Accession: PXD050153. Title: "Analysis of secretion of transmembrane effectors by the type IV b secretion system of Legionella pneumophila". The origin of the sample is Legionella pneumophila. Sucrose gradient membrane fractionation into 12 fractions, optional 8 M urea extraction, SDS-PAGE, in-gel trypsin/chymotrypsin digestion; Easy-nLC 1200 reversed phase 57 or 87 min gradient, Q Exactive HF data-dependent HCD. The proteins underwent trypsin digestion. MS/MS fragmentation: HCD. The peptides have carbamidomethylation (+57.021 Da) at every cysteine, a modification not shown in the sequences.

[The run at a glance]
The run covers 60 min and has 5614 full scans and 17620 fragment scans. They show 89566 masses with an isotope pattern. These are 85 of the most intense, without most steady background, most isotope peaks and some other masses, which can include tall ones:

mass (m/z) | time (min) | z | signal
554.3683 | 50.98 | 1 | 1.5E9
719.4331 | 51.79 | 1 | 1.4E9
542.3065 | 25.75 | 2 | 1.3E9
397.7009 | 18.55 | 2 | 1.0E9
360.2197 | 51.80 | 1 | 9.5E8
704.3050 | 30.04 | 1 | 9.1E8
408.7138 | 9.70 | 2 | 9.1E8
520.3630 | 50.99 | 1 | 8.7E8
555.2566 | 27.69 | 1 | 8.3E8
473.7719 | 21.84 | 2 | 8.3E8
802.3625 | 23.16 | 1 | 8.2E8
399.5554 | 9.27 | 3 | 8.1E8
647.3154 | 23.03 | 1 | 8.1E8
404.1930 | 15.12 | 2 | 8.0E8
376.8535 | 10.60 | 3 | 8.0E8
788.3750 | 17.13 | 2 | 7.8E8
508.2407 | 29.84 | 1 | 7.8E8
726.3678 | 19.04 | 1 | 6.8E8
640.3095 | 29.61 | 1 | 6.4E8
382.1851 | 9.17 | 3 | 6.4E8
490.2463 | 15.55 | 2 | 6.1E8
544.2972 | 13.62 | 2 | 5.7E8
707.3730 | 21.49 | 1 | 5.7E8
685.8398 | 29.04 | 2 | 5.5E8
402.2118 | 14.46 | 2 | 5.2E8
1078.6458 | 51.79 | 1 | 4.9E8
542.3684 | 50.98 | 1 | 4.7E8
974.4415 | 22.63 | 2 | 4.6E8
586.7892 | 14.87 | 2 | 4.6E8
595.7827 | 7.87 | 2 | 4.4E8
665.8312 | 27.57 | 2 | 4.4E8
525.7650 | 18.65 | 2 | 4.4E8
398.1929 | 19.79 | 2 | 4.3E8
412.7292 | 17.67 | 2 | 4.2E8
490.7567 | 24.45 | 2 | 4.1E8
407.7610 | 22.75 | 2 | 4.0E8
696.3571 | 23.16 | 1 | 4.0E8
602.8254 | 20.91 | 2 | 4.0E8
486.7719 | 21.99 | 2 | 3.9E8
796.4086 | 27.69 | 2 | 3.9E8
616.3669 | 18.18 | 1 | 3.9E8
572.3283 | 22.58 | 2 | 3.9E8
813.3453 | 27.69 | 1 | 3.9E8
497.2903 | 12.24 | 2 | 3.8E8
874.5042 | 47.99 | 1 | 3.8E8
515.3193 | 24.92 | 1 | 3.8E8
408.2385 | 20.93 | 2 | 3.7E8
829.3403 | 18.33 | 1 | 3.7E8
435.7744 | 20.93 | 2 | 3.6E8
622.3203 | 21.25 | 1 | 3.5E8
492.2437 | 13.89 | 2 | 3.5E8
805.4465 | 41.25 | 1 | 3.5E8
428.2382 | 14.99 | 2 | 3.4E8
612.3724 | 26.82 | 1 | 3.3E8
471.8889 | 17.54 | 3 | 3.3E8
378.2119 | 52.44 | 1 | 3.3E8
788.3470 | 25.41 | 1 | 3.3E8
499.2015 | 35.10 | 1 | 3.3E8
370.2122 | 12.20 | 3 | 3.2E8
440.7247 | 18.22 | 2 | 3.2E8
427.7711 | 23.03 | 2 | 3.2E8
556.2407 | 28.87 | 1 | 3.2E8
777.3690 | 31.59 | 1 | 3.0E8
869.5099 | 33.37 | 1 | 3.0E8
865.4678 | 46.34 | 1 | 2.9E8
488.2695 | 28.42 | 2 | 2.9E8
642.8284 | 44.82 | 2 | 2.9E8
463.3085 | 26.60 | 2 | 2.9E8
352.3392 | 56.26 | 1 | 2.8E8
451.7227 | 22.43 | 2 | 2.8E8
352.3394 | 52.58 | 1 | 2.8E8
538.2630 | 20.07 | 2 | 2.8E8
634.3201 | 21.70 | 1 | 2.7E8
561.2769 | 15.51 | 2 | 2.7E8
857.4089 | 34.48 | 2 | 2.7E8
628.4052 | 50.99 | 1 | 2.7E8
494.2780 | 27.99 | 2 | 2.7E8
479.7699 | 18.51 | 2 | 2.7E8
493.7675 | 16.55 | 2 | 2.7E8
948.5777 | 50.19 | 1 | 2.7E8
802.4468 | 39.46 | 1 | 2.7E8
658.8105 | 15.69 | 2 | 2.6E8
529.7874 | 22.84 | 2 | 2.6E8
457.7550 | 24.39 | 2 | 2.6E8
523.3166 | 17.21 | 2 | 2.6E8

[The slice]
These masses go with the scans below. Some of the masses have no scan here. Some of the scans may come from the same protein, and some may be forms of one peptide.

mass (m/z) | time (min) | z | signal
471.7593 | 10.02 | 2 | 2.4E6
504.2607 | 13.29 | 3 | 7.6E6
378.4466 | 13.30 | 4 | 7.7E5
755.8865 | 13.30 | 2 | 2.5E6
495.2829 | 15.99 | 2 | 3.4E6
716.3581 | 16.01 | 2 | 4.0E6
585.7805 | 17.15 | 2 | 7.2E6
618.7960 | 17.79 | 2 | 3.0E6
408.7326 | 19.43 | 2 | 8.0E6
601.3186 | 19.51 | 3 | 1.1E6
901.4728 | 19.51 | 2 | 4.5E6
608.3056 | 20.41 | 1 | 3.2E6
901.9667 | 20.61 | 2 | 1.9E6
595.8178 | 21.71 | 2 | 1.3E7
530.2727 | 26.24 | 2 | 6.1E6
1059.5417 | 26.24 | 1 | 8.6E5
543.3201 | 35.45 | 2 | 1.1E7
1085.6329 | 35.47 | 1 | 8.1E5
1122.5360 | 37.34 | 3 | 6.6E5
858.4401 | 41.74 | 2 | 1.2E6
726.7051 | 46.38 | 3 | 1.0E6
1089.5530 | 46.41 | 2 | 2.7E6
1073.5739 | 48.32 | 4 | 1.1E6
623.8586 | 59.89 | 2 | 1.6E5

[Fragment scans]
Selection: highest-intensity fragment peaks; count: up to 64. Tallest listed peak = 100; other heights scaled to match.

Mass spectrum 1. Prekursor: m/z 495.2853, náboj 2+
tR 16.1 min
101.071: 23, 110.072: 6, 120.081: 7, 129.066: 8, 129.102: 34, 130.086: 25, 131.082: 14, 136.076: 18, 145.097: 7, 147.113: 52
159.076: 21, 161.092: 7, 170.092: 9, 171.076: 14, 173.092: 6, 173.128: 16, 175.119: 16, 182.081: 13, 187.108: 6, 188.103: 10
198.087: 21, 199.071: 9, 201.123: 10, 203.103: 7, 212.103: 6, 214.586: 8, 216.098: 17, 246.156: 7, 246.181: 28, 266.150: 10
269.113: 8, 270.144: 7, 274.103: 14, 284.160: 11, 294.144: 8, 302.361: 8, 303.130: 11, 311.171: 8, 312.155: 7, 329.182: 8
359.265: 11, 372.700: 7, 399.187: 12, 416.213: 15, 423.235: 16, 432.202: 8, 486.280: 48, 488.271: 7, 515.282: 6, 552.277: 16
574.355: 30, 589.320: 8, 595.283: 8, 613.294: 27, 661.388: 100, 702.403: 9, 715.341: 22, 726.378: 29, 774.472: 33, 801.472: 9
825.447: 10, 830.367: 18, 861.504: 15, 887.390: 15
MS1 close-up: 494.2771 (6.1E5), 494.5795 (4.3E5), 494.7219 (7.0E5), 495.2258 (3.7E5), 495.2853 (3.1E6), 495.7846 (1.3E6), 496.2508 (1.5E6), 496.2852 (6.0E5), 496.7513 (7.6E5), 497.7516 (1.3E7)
Top hit: QSISSQIVK
Posterior probability: 0.99
Other possibilities: none
Fragment matches:
y6	661.388
y1	147.113
parent-H2O++	486.280
y1-H2O	129.102
y7	774.472
y5	574.355
b7-H2O	726.378
y2	246.181
b6-H2O	613.294
y1-NH3	130.086
a1	101.071
b2-H2O	198.087
b2	216.098
int SI-CO	173.128
b4	416.213
y8	861.504
b4-NH3	399.187
y3	359.265
int SSQ	303.130
b8-H2O	825.447
a2	188.103
int SI	201.123
b2-NH3	199.071
b3	329.182
b3-H2O	311.171
b3-NH3	312.155

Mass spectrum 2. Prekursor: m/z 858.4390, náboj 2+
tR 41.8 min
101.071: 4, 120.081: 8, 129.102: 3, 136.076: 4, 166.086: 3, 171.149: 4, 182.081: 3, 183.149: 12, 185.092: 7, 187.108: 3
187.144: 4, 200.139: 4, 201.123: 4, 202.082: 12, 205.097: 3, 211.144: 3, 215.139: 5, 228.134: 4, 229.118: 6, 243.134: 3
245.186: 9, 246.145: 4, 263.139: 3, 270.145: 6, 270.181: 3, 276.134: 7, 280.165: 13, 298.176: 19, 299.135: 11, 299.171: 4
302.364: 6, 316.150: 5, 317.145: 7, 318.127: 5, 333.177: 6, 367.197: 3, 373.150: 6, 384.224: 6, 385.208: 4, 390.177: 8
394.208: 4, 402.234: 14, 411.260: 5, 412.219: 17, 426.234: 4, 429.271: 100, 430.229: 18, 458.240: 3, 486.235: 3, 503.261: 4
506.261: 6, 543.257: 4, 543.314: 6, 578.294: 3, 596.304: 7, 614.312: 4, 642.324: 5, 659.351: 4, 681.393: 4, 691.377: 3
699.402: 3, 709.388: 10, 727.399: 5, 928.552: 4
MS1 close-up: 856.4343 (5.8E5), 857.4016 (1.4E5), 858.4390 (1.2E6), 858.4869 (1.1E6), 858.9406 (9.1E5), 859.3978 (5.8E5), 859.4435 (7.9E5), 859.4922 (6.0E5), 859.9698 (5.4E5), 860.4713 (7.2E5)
Top hit: QFNIGVQNTGGGPISNL
Posterior probability: 0.90
Other possibilities: none
Fragment matches:
b3	390.177
Imm-F	120.081
b2	276.134
y5	543.314
b3-NH3	373.150
y2-NH3	229.118
y3	333.177
y3-NH3	316.150
b6-NH3	642.324
y2-H2O	228.134
y2	246.145
b5-NH3	543.257
a1	101.071
b6	659.351
b4	503.261
b4-NH3	486.235

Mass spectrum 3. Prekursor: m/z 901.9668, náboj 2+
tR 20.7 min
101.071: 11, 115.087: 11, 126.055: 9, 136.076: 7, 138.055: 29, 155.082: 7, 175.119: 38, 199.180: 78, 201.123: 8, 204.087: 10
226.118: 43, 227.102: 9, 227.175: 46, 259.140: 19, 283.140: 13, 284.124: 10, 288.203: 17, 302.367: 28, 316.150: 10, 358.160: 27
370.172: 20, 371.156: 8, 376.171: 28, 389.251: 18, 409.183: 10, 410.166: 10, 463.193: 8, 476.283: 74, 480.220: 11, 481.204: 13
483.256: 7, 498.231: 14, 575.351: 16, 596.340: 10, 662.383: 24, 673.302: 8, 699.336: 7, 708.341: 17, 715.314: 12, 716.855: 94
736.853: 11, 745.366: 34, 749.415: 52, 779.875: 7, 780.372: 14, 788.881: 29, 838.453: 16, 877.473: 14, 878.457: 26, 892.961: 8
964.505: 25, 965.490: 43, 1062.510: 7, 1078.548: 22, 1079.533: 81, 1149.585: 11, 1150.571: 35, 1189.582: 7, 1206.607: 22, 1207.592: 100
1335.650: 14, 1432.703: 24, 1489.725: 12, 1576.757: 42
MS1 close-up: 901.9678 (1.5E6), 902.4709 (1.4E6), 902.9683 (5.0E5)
Top hit: IISGPQGANSQ[+0.9840]SSVSTLR
Posterior probability: 0.90
Other possibilities: IISGPQGAN[+0.9840]SQSSVSTLR, probability 0.05
The fragments leave the site open.
Fragment matches (first sequence):
y12	1207.592
y14++	716.855
y10	1079.533
a2	199.180
y4	476.283
y7	749.415
b2	227.175
int PQ	226.118
y9	965.490
y16	1576.757
y1	175.119
y11	1150.571
y15++	745.366
y16++	788.881
y8	878.457
y6	662.383
y14	1432.703
int SGPQ	370.172
y3	389.251
y14-NH3++	708.341
y2	288.203
y5	575.351
y16-NH3++	780.372
y13	1335.650
int GPQ	283.140
y15	1489.725
Imm-Q	101.071
y15-NH3++	736.853
b6	596.340
parent-H2O++	892.961
int IS	201.123
y16-H2O++	779.875
y12-H2O	1189.582
y10-NH3	1062.510
int GP	155.082

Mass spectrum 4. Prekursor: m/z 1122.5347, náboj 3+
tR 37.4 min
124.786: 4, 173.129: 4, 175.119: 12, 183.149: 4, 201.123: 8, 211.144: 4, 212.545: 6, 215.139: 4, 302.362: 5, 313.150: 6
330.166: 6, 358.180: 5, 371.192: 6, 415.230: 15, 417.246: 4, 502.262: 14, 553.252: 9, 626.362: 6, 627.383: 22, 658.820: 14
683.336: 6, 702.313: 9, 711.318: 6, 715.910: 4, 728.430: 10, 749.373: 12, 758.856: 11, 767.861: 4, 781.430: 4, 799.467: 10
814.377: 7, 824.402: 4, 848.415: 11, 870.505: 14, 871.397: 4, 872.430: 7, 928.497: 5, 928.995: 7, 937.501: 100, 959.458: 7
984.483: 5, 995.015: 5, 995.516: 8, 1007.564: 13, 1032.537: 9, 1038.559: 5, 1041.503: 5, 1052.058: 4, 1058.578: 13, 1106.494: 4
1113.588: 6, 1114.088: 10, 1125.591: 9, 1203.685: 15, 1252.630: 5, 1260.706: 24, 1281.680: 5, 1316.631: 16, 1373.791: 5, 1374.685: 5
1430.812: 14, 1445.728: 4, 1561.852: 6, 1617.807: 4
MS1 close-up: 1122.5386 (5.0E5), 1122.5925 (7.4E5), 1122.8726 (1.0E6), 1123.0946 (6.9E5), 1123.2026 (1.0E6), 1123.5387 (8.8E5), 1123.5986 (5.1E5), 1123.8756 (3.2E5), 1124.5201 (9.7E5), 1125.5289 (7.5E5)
Top hit: SLEVADADGHNPQSLLVSSEPIM[+15.9949]SPSWSPNGK
Posterior probability: 0.90
Other possibilities: none
Fragment matches:
y12	1316.631
y4	415.230
y5	502.262
y12++	658.820
b15-H2O++	758.856
b14-H2O++	702.313
b2	201.123
y9	959.458
y8	872.430
int PQS	313.150
b3	330.166
b14++	711.318
y12-CH4SO	1252.630
int PIM[+15.9949]	358.180
b16++	824.402
a2	173.129
y10	1106.494
b15++	767.861

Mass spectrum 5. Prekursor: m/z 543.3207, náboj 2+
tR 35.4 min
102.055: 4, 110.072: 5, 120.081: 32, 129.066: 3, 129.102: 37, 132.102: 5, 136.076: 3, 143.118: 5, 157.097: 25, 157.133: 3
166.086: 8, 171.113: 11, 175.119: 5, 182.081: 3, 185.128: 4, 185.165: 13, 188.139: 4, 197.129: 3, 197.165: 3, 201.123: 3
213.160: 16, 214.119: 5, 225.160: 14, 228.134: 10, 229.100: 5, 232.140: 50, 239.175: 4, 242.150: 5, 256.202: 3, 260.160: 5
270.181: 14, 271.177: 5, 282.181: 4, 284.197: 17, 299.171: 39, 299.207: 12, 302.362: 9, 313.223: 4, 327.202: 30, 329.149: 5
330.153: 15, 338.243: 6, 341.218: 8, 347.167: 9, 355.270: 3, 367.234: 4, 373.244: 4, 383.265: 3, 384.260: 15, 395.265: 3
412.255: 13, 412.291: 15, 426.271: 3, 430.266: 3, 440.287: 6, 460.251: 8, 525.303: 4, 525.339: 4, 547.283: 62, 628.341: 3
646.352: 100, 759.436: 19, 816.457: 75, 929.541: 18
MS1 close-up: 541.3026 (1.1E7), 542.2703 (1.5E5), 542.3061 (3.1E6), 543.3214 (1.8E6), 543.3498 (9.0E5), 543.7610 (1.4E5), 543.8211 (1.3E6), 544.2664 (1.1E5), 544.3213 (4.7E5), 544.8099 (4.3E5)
Top hit: GVLGIVSIDGR
Posterior probability: 0.99
Other possibilities: none
Fragment matches:
y6	646.352
y8	816.457
y5	547.283
y2	232.140
a2	129.102
b4	327.202
b2	157.097
y7	759.436
y9	929.541
int LGI	284.197
int VL	213.160
a5	412.291
b3	270.181
int VL-CO	185.165
a4	299.207
int LG	171.113
y3	347.167
y4	460.251
b5	440.287
int LG-CO	143.118
y1	175.119
y6-H2O	628.341
int SI	201.123
int VLGI	383.265

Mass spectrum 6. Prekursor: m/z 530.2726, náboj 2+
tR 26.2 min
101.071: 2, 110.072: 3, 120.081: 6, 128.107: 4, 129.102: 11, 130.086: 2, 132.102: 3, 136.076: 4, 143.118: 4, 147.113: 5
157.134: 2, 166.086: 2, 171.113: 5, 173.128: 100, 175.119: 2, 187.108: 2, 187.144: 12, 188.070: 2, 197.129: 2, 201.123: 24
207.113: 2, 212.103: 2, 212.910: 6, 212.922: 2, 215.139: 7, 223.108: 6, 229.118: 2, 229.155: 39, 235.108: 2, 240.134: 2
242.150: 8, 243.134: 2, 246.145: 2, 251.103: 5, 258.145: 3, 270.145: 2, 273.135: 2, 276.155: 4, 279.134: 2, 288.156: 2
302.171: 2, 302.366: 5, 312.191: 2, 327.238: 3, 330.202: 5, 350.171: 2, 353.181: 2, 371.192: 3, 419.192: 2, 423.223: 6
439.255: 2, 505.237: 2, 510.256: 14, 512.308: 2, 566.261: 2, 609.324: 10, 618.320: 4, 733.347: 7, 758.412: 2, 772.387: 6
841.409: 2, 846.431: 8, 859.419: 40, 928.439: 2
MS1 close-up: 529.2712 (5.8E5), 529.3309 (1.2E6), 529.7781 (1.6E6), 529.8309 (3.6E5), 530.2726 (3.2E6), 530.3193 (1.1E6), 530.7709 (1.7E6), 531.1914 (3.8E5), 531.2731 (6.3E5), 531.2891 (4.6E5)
Top hit: SISYVSFEK
Posterior probability: 0.99
Other possibilities: none
Fragment matches:
a2	173.128
y7	859.419
b2	201.123
y4	510.256
y1-H2O	129.102
y5	609.324
Imm-F	120.081
y3	423.223
y6	772.387
int SY-CO	223.108
int SY	251.103
y1	147.113
Imm-Y	136.076
y2	276.155
y2-H2O	258.145
int SYV	350.171
b3	288.156
b3-H2O	270.145
int SF	235.108
int VS	187.108
y1-NH3	130.086
int SF-CO	207.113
y7-H2O	841.409

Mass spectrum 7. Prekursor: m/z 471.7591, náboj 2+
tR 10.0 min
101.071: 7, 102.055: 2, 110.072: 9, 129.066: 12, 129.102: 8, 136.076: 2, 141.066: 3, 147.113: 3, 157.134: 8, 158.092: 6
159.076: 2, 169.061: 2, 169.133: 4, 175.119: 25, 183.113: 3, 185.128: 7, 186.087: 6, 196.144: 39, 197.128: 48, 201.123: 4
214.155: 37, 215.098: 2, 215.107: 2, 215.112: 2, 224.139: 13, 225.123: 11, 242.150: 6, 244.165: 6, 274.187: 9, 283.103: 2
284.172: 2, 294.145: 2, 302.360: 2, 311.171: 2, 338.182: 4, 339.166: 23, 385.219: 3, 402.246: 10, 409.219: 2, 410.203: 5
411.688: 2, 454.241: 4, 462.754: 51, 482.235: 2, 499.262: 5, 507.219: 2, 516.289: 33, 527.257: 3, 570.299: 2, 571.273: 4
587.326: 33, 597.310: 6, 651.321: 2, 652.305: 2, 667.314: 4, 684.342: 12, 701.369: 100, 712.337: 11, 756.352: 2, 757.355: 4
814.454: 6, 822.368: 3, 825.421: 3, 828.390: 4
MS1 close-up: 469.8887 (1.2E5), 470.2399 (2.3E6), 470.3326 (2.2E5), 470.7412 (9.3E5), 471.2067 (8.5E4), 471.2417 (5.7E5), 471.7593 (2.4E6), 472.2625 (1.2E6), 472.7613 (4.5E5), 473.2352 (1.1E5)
Top hit: QINANQVR
Posterior probability: 0.99
Other possibilities: none
Fragment matches:
y6	701.369
parent-H2O++	462.754
a2	214.155
y5	587.326
y4	516.289
y1	175.119
b3-NH3	339.166
b2-H2O	224.139
y6-NH3	684.342
b2-NH3	225.123
y3	402.246
y2	274.187
a1	101.071
b2	242.150
y7	814.454
y1-NH3	158.092
int NA	186.087
y4-NH3	499.262
b4-NH3	410.203
b3-H2O	338.182
y3-NH3	385.219
y5-NH3	570.299
b6-H2O	651.321
b6-NH3	652.305
b4-H2O	409.219

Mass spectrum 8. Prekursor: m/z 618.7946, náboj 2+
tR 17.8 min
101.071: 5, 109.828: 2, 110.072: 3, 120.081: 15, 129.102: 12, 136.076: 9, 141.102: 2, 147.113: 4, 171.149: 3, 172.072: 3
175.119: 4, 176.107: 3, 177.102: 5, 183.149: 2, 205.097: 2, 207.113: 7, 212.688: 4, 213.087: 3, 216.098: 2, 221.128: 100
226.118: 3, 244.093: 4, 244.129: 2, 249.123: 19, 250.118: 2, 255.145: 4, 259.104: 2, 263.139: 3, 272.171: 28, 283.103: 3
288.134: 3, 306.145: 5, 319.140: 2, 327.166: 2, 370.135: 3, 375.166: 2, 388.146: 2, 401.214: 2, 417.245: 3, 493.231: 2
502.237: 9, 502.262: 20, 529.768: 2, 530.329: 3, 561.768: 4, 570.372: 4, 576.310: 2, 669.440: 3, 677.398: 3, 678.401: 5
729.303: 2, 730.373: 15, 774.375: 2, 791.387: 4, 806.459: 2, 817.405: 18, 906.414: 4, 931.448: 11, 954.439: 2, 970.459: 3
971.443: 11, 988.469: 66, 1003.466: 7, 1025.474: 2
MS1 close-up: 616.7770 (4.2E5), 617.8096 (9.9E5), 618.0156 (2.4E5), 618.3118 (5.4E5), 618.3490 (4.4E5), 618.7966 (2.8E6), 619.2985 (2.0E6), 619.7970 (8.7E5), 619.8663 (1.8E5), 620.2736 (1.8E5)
Top hit: TFGNSIDTEPR
Posterior probability: 0.99
Other possibilities: none
Fragment matches:
a2	221.128
y9	988.469
y2	272.171
y4	502.262
b2	249.123
y7	817.405
y6	730.373
Imm-F	120.081
y9-NH3	971.443
y8	931.448
b3	306.145
int FG-CO	177.102
y1	175.119
y2-NH3	255.145
y9-H2O	970.459
int GN	172.072
b3-H2O	288.134
y3	401.214
int GNS	259.104
int FGN	319.140
int FG	205.097

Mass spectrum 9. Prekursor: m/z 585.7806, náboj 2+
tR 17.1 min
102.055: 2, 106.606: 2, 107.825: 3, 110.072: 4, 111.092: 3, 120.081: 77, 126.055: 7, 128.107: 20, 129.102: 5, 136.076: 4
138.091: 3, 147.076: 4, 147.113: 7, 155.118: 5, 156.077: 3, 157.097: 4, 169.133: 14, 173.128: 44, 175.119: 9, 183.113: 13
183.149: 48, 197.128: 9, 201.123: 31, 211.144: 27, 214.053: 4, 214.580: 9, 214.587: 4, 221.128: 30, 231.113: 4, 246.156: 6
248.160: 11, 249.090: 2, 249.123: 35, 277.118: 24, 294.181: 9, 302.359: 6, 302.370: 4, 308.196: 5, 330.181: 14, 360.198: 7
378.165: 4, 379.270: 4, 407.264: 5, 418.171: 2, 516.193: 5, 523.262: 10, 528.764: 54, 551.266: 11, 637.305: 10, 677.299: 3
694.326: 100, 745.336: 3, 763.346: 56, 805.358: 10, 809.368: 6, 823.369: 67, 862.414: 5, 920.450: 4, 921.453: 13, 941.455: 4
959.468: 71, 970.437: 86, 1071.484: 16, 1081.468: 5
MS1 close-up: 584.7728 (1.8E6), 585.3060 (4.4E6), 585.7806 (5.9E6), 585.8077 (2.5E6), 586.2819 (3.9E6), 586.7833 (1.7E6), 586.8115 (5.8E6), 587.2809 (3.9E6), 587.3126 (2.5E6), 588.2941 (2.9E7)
Top hit: VTFEGNYNAR
Posterior probability: 0.99
Other possibilities: none
Fragment matches:
y6	694.326
y8	970.437
Imm-F	120.081
y7	823.369
a2	173.128
int TF	249.123
b2	201.123
int TF-CO	221.128
int FE	277.118
y9	1071.484
b3-H2O	330.181
b2-H2O	183.113
y7-H2O	805.358
y4	523.262
y5	637.305
y1	175.119
y3	360.198
y2	246.156
Imm-Y	136.076
int TFE	378.165
int TF-H2O	231.113
y6-NH3	677.299
Imm-E	102.055

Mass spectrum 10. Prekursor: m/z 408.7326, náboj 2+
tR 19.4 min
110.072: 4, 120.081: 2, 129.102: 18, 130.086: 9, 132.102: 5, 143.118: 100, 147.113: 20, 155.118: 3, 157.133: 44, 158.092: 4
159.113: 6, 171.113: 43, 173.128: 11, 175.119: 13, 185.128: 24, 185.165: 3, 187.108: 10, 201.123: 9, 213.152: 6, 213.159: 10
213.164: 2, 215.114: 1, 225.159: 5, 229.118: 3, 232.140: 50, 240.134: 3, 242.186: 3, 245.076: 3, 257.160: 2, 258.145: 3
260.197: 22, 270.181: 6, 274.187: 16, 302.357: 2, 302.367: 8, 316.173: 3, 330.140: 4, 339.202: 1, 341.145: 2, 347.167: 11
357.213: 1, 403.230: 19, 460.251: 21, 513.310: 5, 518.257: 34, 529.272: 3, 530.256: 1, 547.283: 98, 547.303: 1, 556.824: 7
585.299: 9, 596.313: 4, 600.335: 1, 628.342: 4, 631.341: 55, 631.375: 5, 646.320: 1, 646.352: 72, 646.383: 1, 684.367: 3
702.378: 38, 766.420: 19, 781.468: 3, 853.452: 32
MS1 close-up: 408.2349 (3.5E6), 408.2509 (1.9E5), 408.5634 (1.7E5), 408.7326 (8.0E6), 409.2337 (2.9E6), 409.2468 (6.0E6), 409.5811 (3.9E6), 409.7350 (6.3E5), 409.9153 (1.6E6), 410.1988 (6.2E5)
Relative to scan 5, this peptide measures about 269.18 Da lighter. The peaks in common include that scan's y1, y2, y3, y4, y5 and y6. Shifted by that mass: that scan's b5 to 171.113 (b2 here).
Top hit: GIVSIDGR
Posterior probability: 0.99
Other possibilities: none
Fragment matches:
a2	143.118
y5	547.283
y6	646.352
y2	232.140
b2	171.113
y4	460.251
y1	175.119
int SI-CO	173.128
y3	347.167
int VS	187.108
int IV	213.159
int SI	201.123
int VS-CO	159.113
b3	270.181
y3-NH3	330.140
y1-NH3	158.092
y6-H2O	628.342
a3	242.186
y5-H2O	529.272
int ID	229.118
int IV-CO	185.165
b4-H2O	339.202
y2-NH3	215.114
b4	357.213
y5-NH3	530.256

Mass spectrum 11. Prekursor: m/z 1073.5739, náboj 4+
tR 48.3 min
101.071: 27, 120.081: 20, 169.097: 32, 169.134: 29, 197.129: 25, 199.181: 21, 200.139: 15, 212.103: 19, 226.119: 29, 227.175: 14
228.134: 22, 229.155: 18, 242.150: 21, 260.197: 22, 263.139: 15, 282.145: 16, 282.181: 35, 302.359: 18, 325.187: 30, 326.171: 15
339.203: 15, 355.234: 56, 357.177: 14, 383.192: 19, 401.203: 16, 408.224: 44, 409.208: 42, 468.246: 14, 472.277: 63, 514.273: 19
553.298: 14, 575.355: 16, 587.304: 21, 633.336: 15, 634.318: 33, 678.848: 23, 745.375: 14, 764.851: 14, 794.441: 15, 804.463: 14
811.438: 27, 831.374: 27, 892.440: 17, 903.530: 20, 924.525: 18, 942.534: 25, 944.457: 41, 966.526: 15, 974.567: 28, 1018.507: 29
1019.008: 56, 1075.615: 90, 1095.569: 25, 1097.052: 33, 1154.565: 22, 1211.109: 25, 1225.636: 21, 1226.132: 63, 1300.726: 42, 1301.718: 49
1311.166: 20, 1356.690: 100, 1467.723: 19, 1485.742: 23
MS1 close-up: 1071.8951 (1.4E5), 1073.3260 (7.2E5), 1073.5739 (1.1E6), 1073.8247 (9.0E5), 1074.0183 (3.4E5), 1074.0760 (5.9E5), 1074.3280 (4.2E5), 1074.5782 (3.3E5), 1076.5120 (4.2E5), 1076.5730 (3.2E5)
Top hit: unknown

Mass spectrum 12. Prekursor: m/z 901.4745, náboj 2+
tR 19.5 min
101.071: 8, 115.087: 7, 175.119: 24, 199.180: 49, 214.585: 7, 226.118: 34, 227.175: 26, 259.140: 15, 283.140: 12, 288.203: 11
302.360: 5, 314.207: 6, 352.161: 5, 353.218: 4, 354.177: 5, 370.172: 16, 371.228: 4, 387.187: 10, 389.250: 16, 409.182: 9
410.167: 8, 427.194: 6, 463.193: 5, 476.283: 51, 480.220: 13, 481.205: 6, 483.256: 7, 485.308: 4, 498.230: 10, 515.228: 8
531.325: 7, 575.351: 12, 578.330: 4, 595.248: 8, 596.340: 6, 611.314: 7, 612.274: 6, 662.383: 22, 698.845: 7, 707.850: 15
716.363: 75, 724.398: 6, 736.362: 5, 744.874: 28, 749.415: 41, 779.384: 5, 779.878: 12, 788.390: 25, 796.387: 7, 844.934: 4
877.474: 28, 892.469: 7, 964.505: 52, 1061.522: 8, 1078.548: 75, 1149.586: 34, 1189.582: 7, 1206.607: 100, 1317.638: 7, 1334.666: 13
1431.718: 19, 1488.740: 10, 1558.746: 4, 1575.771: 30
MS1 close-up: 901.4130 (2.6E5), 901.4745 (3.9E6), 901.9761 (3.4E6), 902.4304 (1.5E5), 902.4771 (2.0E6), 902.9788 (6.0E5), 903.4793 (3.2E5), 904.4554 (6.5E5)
Against scan 3, the neutral mass is about 0.98 Da lighter. The peaks in common include that scan's b6, y1, y2, y3, y4, y5, y6 and y7. Shifted by that mass: that scan's y8 to 877.474, y9 to 964.505, y10 to 1078.548, y11 to 1149.586, y12 to 1206.607.
Top hit: IISGPQGANSQSSVSTLR
Posterior probability: 0.99
Other possibilities: none
Fragment matches:
y12	1206.607
y14++	716.363
y10	1078.548
y9	964.505
y4	476.283
a2	199.180
y7	749.415
int PQ	226.118
y11	1149.586
y16	1575.771
y15++	744.874
y8	877.474
b2	227.175
y16++	788.390
y1	175.119
y6	662.383
y14	1431.718
int SGPQ	370.172
y3	389.250
y14-NH3++	707.850
y13	1334.666
y5	575.351
int GPQ	283.140
y16-NH3++	779.878
y2	288.203
y15	1488.740
Imm-Q	101.071
y10-NH3	1061.522
parent-H2O++	892.469
y12-NH3	1189.582
y13-NH3	1317.638
b3	314.207
b6	596.340
b8	724.398
int PQGA	354.177
y15-NH3++	736.362
y16-H2O++	779.384
y17++	844.934
y16-NH3	1558.746
b6-H2O	578.330
b4	371.228
b4-H2O	353.218

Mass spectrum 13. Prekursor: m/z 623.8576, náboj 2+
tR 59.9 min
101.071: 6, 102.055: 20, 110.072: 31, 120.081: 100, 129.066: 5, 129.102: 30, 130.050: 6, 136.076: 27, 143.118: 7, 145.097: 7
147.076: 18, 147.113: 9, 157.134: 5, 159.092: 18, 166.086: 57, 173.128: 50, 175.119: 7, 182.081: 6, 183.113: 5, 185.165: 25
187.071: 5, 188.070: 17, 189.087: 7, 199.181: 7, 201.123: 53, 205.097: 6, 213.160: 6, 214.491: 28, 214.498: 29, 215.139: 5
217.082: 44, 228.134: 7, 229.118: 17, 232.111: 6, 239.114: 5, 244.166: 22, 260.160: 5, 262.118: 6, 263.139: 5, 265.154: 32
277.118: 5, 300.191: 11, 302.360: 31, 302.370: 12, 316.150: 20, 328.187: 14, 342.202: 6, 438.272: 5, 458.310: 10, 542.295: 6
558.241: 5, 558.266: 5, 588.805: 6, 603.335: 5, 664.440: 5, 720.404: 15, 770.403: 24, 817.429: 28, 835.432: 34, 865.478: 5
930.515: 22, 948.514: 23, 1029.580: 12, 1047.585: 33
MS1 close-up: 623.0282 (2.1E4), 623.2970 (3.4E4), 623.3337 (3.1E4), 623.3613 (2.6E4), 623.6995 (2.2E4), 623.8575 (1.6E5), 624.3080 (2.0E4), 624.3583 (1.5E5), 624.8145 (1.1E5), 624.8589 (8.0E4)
Top hit: no reliable match

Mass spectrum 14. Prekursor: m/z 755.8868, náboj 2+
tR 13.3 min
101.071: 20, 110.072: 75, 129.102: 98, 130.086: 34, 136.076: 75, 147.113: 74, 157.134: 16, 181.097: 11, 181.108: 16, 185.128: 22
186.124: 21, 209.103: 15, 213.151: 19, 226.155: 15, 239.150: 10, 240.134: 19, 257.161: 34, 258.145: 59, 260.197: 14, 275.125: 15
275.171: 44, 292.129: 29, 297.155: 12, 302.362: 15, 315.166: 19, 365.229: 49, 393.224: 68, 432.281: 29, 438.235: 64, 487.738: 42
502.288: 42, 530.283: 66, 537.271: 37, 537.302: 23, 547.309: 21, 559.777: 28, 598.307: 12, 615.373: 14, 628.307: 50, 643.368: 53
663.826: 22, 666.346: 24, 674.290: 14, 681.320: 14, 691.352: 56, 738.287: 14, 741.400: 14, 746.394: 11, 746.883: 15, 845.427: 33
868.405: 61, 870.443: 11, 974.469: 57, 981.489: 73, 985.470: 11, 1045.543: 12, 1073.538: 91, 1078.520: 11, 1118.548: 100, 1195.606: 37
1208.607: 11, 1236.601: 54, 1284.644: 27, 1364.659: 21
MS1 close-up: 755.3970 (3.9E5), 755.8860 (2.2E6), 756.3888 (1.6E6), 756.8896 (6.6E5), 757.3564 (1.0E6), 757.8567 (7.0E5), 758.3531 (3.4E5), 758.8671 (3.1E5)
Top hit: ALAHHISDEVYQK
Posterior probability: 0.99
Other possibilities: none
Fragment matches:
y9	1118.548
y1-H2O	129.102
b10	1073.538
Imm-H	110.072
Imm-Y	136.076
y1	147.113
y8	981.489
b4	393.224
b5	530.283
y3	438.235
y7	868.405
y2-NH3	258.145
b9	974.469
b11	1236.601
b6	643.368
y10++	628.307
a4	365.229
y2	275.171
b9++	487.738
a5	502.288
b10++	537.271
y2-H2O	257.161
y1-NH3	130.086
b8	845.427
int YQ	292.129
y9++	559.777
y5	666.346
y4	537.302
b2	185.128
y11++	663.826
b12	1364.659
Imm-Q	101.071
int AH-CO	181.108
a2	157.134
int HH	275.125
int AH	209.103
parent-H2O++	746.883
a6	615.373
a10	1045.543
a11	1208.607
Likely also present: KPPINNPSDDATIK [z=2] - b2 226.155, y2 260.197, y4 432.281, y5 547.309, b10 1078.520, y12 1284.644

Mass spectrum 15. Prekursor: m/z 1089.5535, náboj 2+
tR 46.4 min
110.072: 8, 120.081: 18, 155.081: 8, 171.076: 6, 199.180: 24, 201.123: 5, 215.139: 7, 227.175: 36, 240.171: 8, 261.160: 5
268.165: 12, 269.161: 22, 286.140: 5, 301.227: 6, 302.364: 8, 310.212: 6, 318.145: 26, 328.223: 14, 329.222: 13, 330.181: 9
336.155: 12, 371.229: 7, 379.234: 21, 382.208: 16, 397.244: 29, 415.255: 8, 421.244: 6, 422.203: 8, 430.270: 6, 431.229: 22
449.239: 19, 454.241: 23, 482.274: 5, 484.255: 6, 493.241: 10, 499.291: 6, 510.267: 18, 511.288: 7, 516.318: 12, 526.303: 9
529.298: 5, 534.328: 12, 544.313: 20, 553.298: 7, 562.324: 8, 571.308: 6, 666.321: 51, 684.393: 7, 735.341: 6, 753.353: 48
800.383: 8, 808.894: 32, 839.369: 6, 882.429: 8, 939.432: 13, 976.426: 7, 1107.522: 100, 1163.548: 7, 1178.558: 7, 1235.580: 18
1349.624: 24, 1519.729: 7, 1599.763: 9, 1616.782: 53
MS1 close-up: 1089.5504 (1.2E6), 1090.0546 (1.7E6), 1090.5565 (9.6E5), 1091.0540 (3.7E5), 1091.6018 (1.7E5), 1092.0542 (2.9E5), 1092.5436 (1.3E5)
Top hit: LITSFPGINGAPAWSPDGQHL
Posterior probability: 0.99
Other possibilities: none
Fragment matches:
y10	1107.522
y16	1616.782
y6	666.321
y7	753.353
b2	227.175
y16++	808.894
b4-H2O	397.244
int TSF-H2O	318.145
y13	1349.624
a2	199.180
y4	454.241
y2	269.161
b5-H2O	544.313
int ITSF	449.239
Imm-F	120.081
y12	1235.580
int PGINGA	510.267
int PGIN	382.208
b3	328.223
y8	939.432
a5	534.328
int TSF	336.155
int PGI	268.165
y16-NH3	1599.763
b4	415.255
int PG	155.081
Imm-H	110.072
y17++	882.429
b5	562.324
y16-NH3++	800.383
int IT	215.139
y11	1178.558
y15	1519.729
b3-H2O	310.212
y7-H2O	735.341

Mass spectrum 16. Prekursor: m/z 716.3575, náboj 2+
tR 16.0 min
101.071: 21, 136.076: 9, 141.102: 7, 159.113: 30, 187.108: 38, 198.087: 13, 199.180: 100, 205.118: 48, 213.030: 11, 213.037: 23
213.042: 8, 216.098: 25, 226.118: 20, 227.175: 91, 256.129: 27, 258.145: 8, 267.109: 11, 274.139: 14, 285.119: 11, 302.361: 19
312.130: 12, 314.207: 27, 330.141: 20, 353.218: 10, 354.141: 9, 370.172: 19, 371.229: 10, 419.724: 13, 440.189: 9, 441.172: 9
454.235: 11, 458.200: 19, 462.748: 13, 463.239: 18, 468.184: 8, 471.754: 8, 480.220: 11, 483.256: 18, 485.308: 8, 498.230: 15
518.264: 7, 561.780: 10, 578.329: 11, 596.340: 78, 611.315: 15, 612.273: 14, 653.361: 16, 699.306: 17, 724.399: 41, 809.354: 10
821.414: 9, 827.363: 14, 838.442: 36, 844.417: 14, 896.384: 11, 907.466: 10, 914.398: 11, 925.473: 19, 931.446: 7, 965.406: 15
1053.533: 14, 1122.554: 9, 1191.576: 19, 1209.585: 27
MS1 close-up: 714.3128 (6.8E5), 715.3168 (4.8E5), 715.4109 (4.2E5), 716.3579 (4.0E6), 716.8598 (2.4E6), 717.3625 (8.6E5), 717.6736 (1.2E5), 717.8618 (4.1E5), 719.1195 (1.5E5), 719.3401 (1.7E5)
Against scan 12, this peptide measures about 370.23 Da lighter. Recurring here: scan 12's b2, b3, b4, b6 and b8. Shifted by that mass: scan 12's y5 to 205.118 (y2 here).
Top hit: IISGPQGANSQSSVS
Posterior probability: 0.99
Other possibilities: none
Fragment matches:
a2	199.180
b2	227.175
b6	596.340
y2	205.118
b8	724.399
y2-H2O	187.108
b9	838.442
b3	314.207
b13-H2O	1209.585
int SQ	216.098
Imm-Q	101.071
int NSQ	330.141
int PQ	226.118
int SGPQ	370.172
b10	925.473
b7	653.361
y3-H2O	274.139
b11	1053.533
int SQ-H2O	198.087
int NSQ-H2O	312.130
b6-H2O	578.329
b10-H2O	907.466
b4-H2O	353.218
b4	371.229
b9-NH3	821.414
b12-H2O	1122.554
int ISG	258.145

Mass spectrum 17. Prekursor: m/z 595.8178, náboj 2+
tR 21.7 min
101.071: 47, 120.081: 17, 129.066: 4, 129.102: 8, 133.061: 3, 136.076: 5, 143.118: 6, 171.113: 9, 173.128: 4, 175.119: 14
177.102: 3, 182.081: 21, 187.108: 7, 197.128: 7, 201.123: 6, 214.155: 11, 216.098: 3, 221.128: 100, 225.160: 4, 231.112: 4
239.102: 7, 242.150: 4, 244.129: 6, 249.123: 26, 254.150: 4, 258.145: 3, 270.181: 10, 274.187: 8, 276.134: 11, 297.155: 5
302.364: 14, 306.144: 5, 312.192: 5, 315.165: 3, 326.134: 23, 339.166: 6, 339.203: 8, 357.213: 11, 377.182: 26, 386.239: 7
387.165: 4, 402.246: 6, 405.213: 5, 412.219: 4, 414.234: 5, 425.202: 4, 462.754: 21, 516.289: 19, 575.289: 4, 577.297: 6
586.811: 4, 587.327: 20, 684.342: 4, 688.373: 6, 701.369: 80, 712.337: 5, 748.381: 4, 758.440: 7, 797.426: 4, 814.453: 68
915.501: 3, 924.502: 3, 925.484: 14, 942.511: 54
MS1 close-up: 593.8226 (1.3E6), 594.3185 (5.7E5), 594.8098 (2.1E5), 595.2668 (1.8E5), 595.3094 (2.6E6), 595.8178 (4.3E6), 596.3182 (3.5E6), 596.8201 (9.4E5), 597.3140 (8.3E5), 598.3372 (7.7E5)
Against scan 7, the neutral mass is about 248.12 Da heavier. The peaks in common include scan 7's y1, y2, y3, y4, y5, y6 and y7.
Top hit: TFQINANQVR
Posterior probability: 0.99
Other possibilities: none
Fragment matches:
a2	221.128
y6	701.369
y7	814.453
y8	942.511
Imm-Q	101.071
b3	377.182
b2	249.123
y5	587.327
y4	516.289
Imm-F	120.081
y1	175.119
y8-NH3	925.484
int QI-CO	214.155
int FQ	276.134
y2	274.187
y3	402.246
y7-NH3	797.426
parent-H2O++	586.811
int QI	242.150
b2-H2O	231.112
y6-NH3	684.342

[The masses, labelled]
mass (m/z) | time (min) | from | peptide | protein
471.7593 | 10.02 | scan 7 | QINANQVR | tolB
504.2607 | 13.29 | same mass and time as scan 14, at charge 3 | ALAHHISDEVYQK | tolB
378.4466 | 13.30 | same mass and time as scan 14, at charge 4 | ALAHHISDEVYQK | tolB
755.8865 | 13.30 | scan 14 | ALAHHISDEVYQK | tolB
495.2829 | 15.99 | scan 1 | QSISSQIVK | Kinectin 1 (A0AAN5T2K0)
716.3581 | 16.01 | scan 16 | IISGPQGANSQSSVS | tolB
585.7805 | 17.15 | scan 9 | VTFEGNYNAR | tolB
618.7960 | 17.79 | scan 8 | TFGNSIDTEPR | tolB
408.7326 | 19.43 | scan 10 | GIVSIDGR | tolB
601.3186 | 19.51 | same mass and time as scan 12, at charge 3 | IISGPQGANSQSSVSTLR | tolB
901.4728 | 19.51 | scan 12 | IISGPQGANSQSSVSTLR | tolB
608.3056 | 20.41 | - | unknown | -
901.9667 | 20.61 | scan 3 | IISGPQGANSQ[+0.9840]SSVSTLR (site uncertain) | tolB
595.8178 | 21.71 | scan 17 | TFQINANQVR | tolB
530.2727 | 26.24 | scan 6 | SISYVSFEK | tolB
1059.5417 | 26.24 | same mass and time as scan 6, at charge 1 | SISYVSFEK | tolB
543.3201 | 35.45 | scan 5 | GVLGIVSIDGR | tolB
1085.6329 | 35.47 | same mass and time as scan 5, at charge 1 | GVLGIVSIDGR | tolB
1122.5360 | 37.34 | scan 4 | SLEVADADGHNPQSLLVSSEPIM[+15.9949]SPSWSPNGK | tolB
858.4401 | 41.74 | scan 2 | QFNIGVQNTGGGPISNL | tolB
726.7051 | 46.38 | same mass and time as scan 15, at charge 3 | LITSFPGINGAPAWSPDGQHL | tolB
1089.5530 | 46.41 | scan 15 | LITSFPGINGAPAWSPDGQHL | tolB
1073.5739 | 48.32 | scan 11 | unknown | -
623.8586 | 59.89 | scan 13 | unknown | -

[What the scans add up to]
- Scans 2, 3, 4, 5, 6, 7, 8, 9, 10, 12, 14, 15, 16 and 17: 13 peptides of Tol-Pal system protein TolB (tolB, Q5ZV69). These scans cover residues 64-81, 120-142, 169-209, 226-246, 272-282, 315-324, 343-359 and 387-397 of its 419 residues.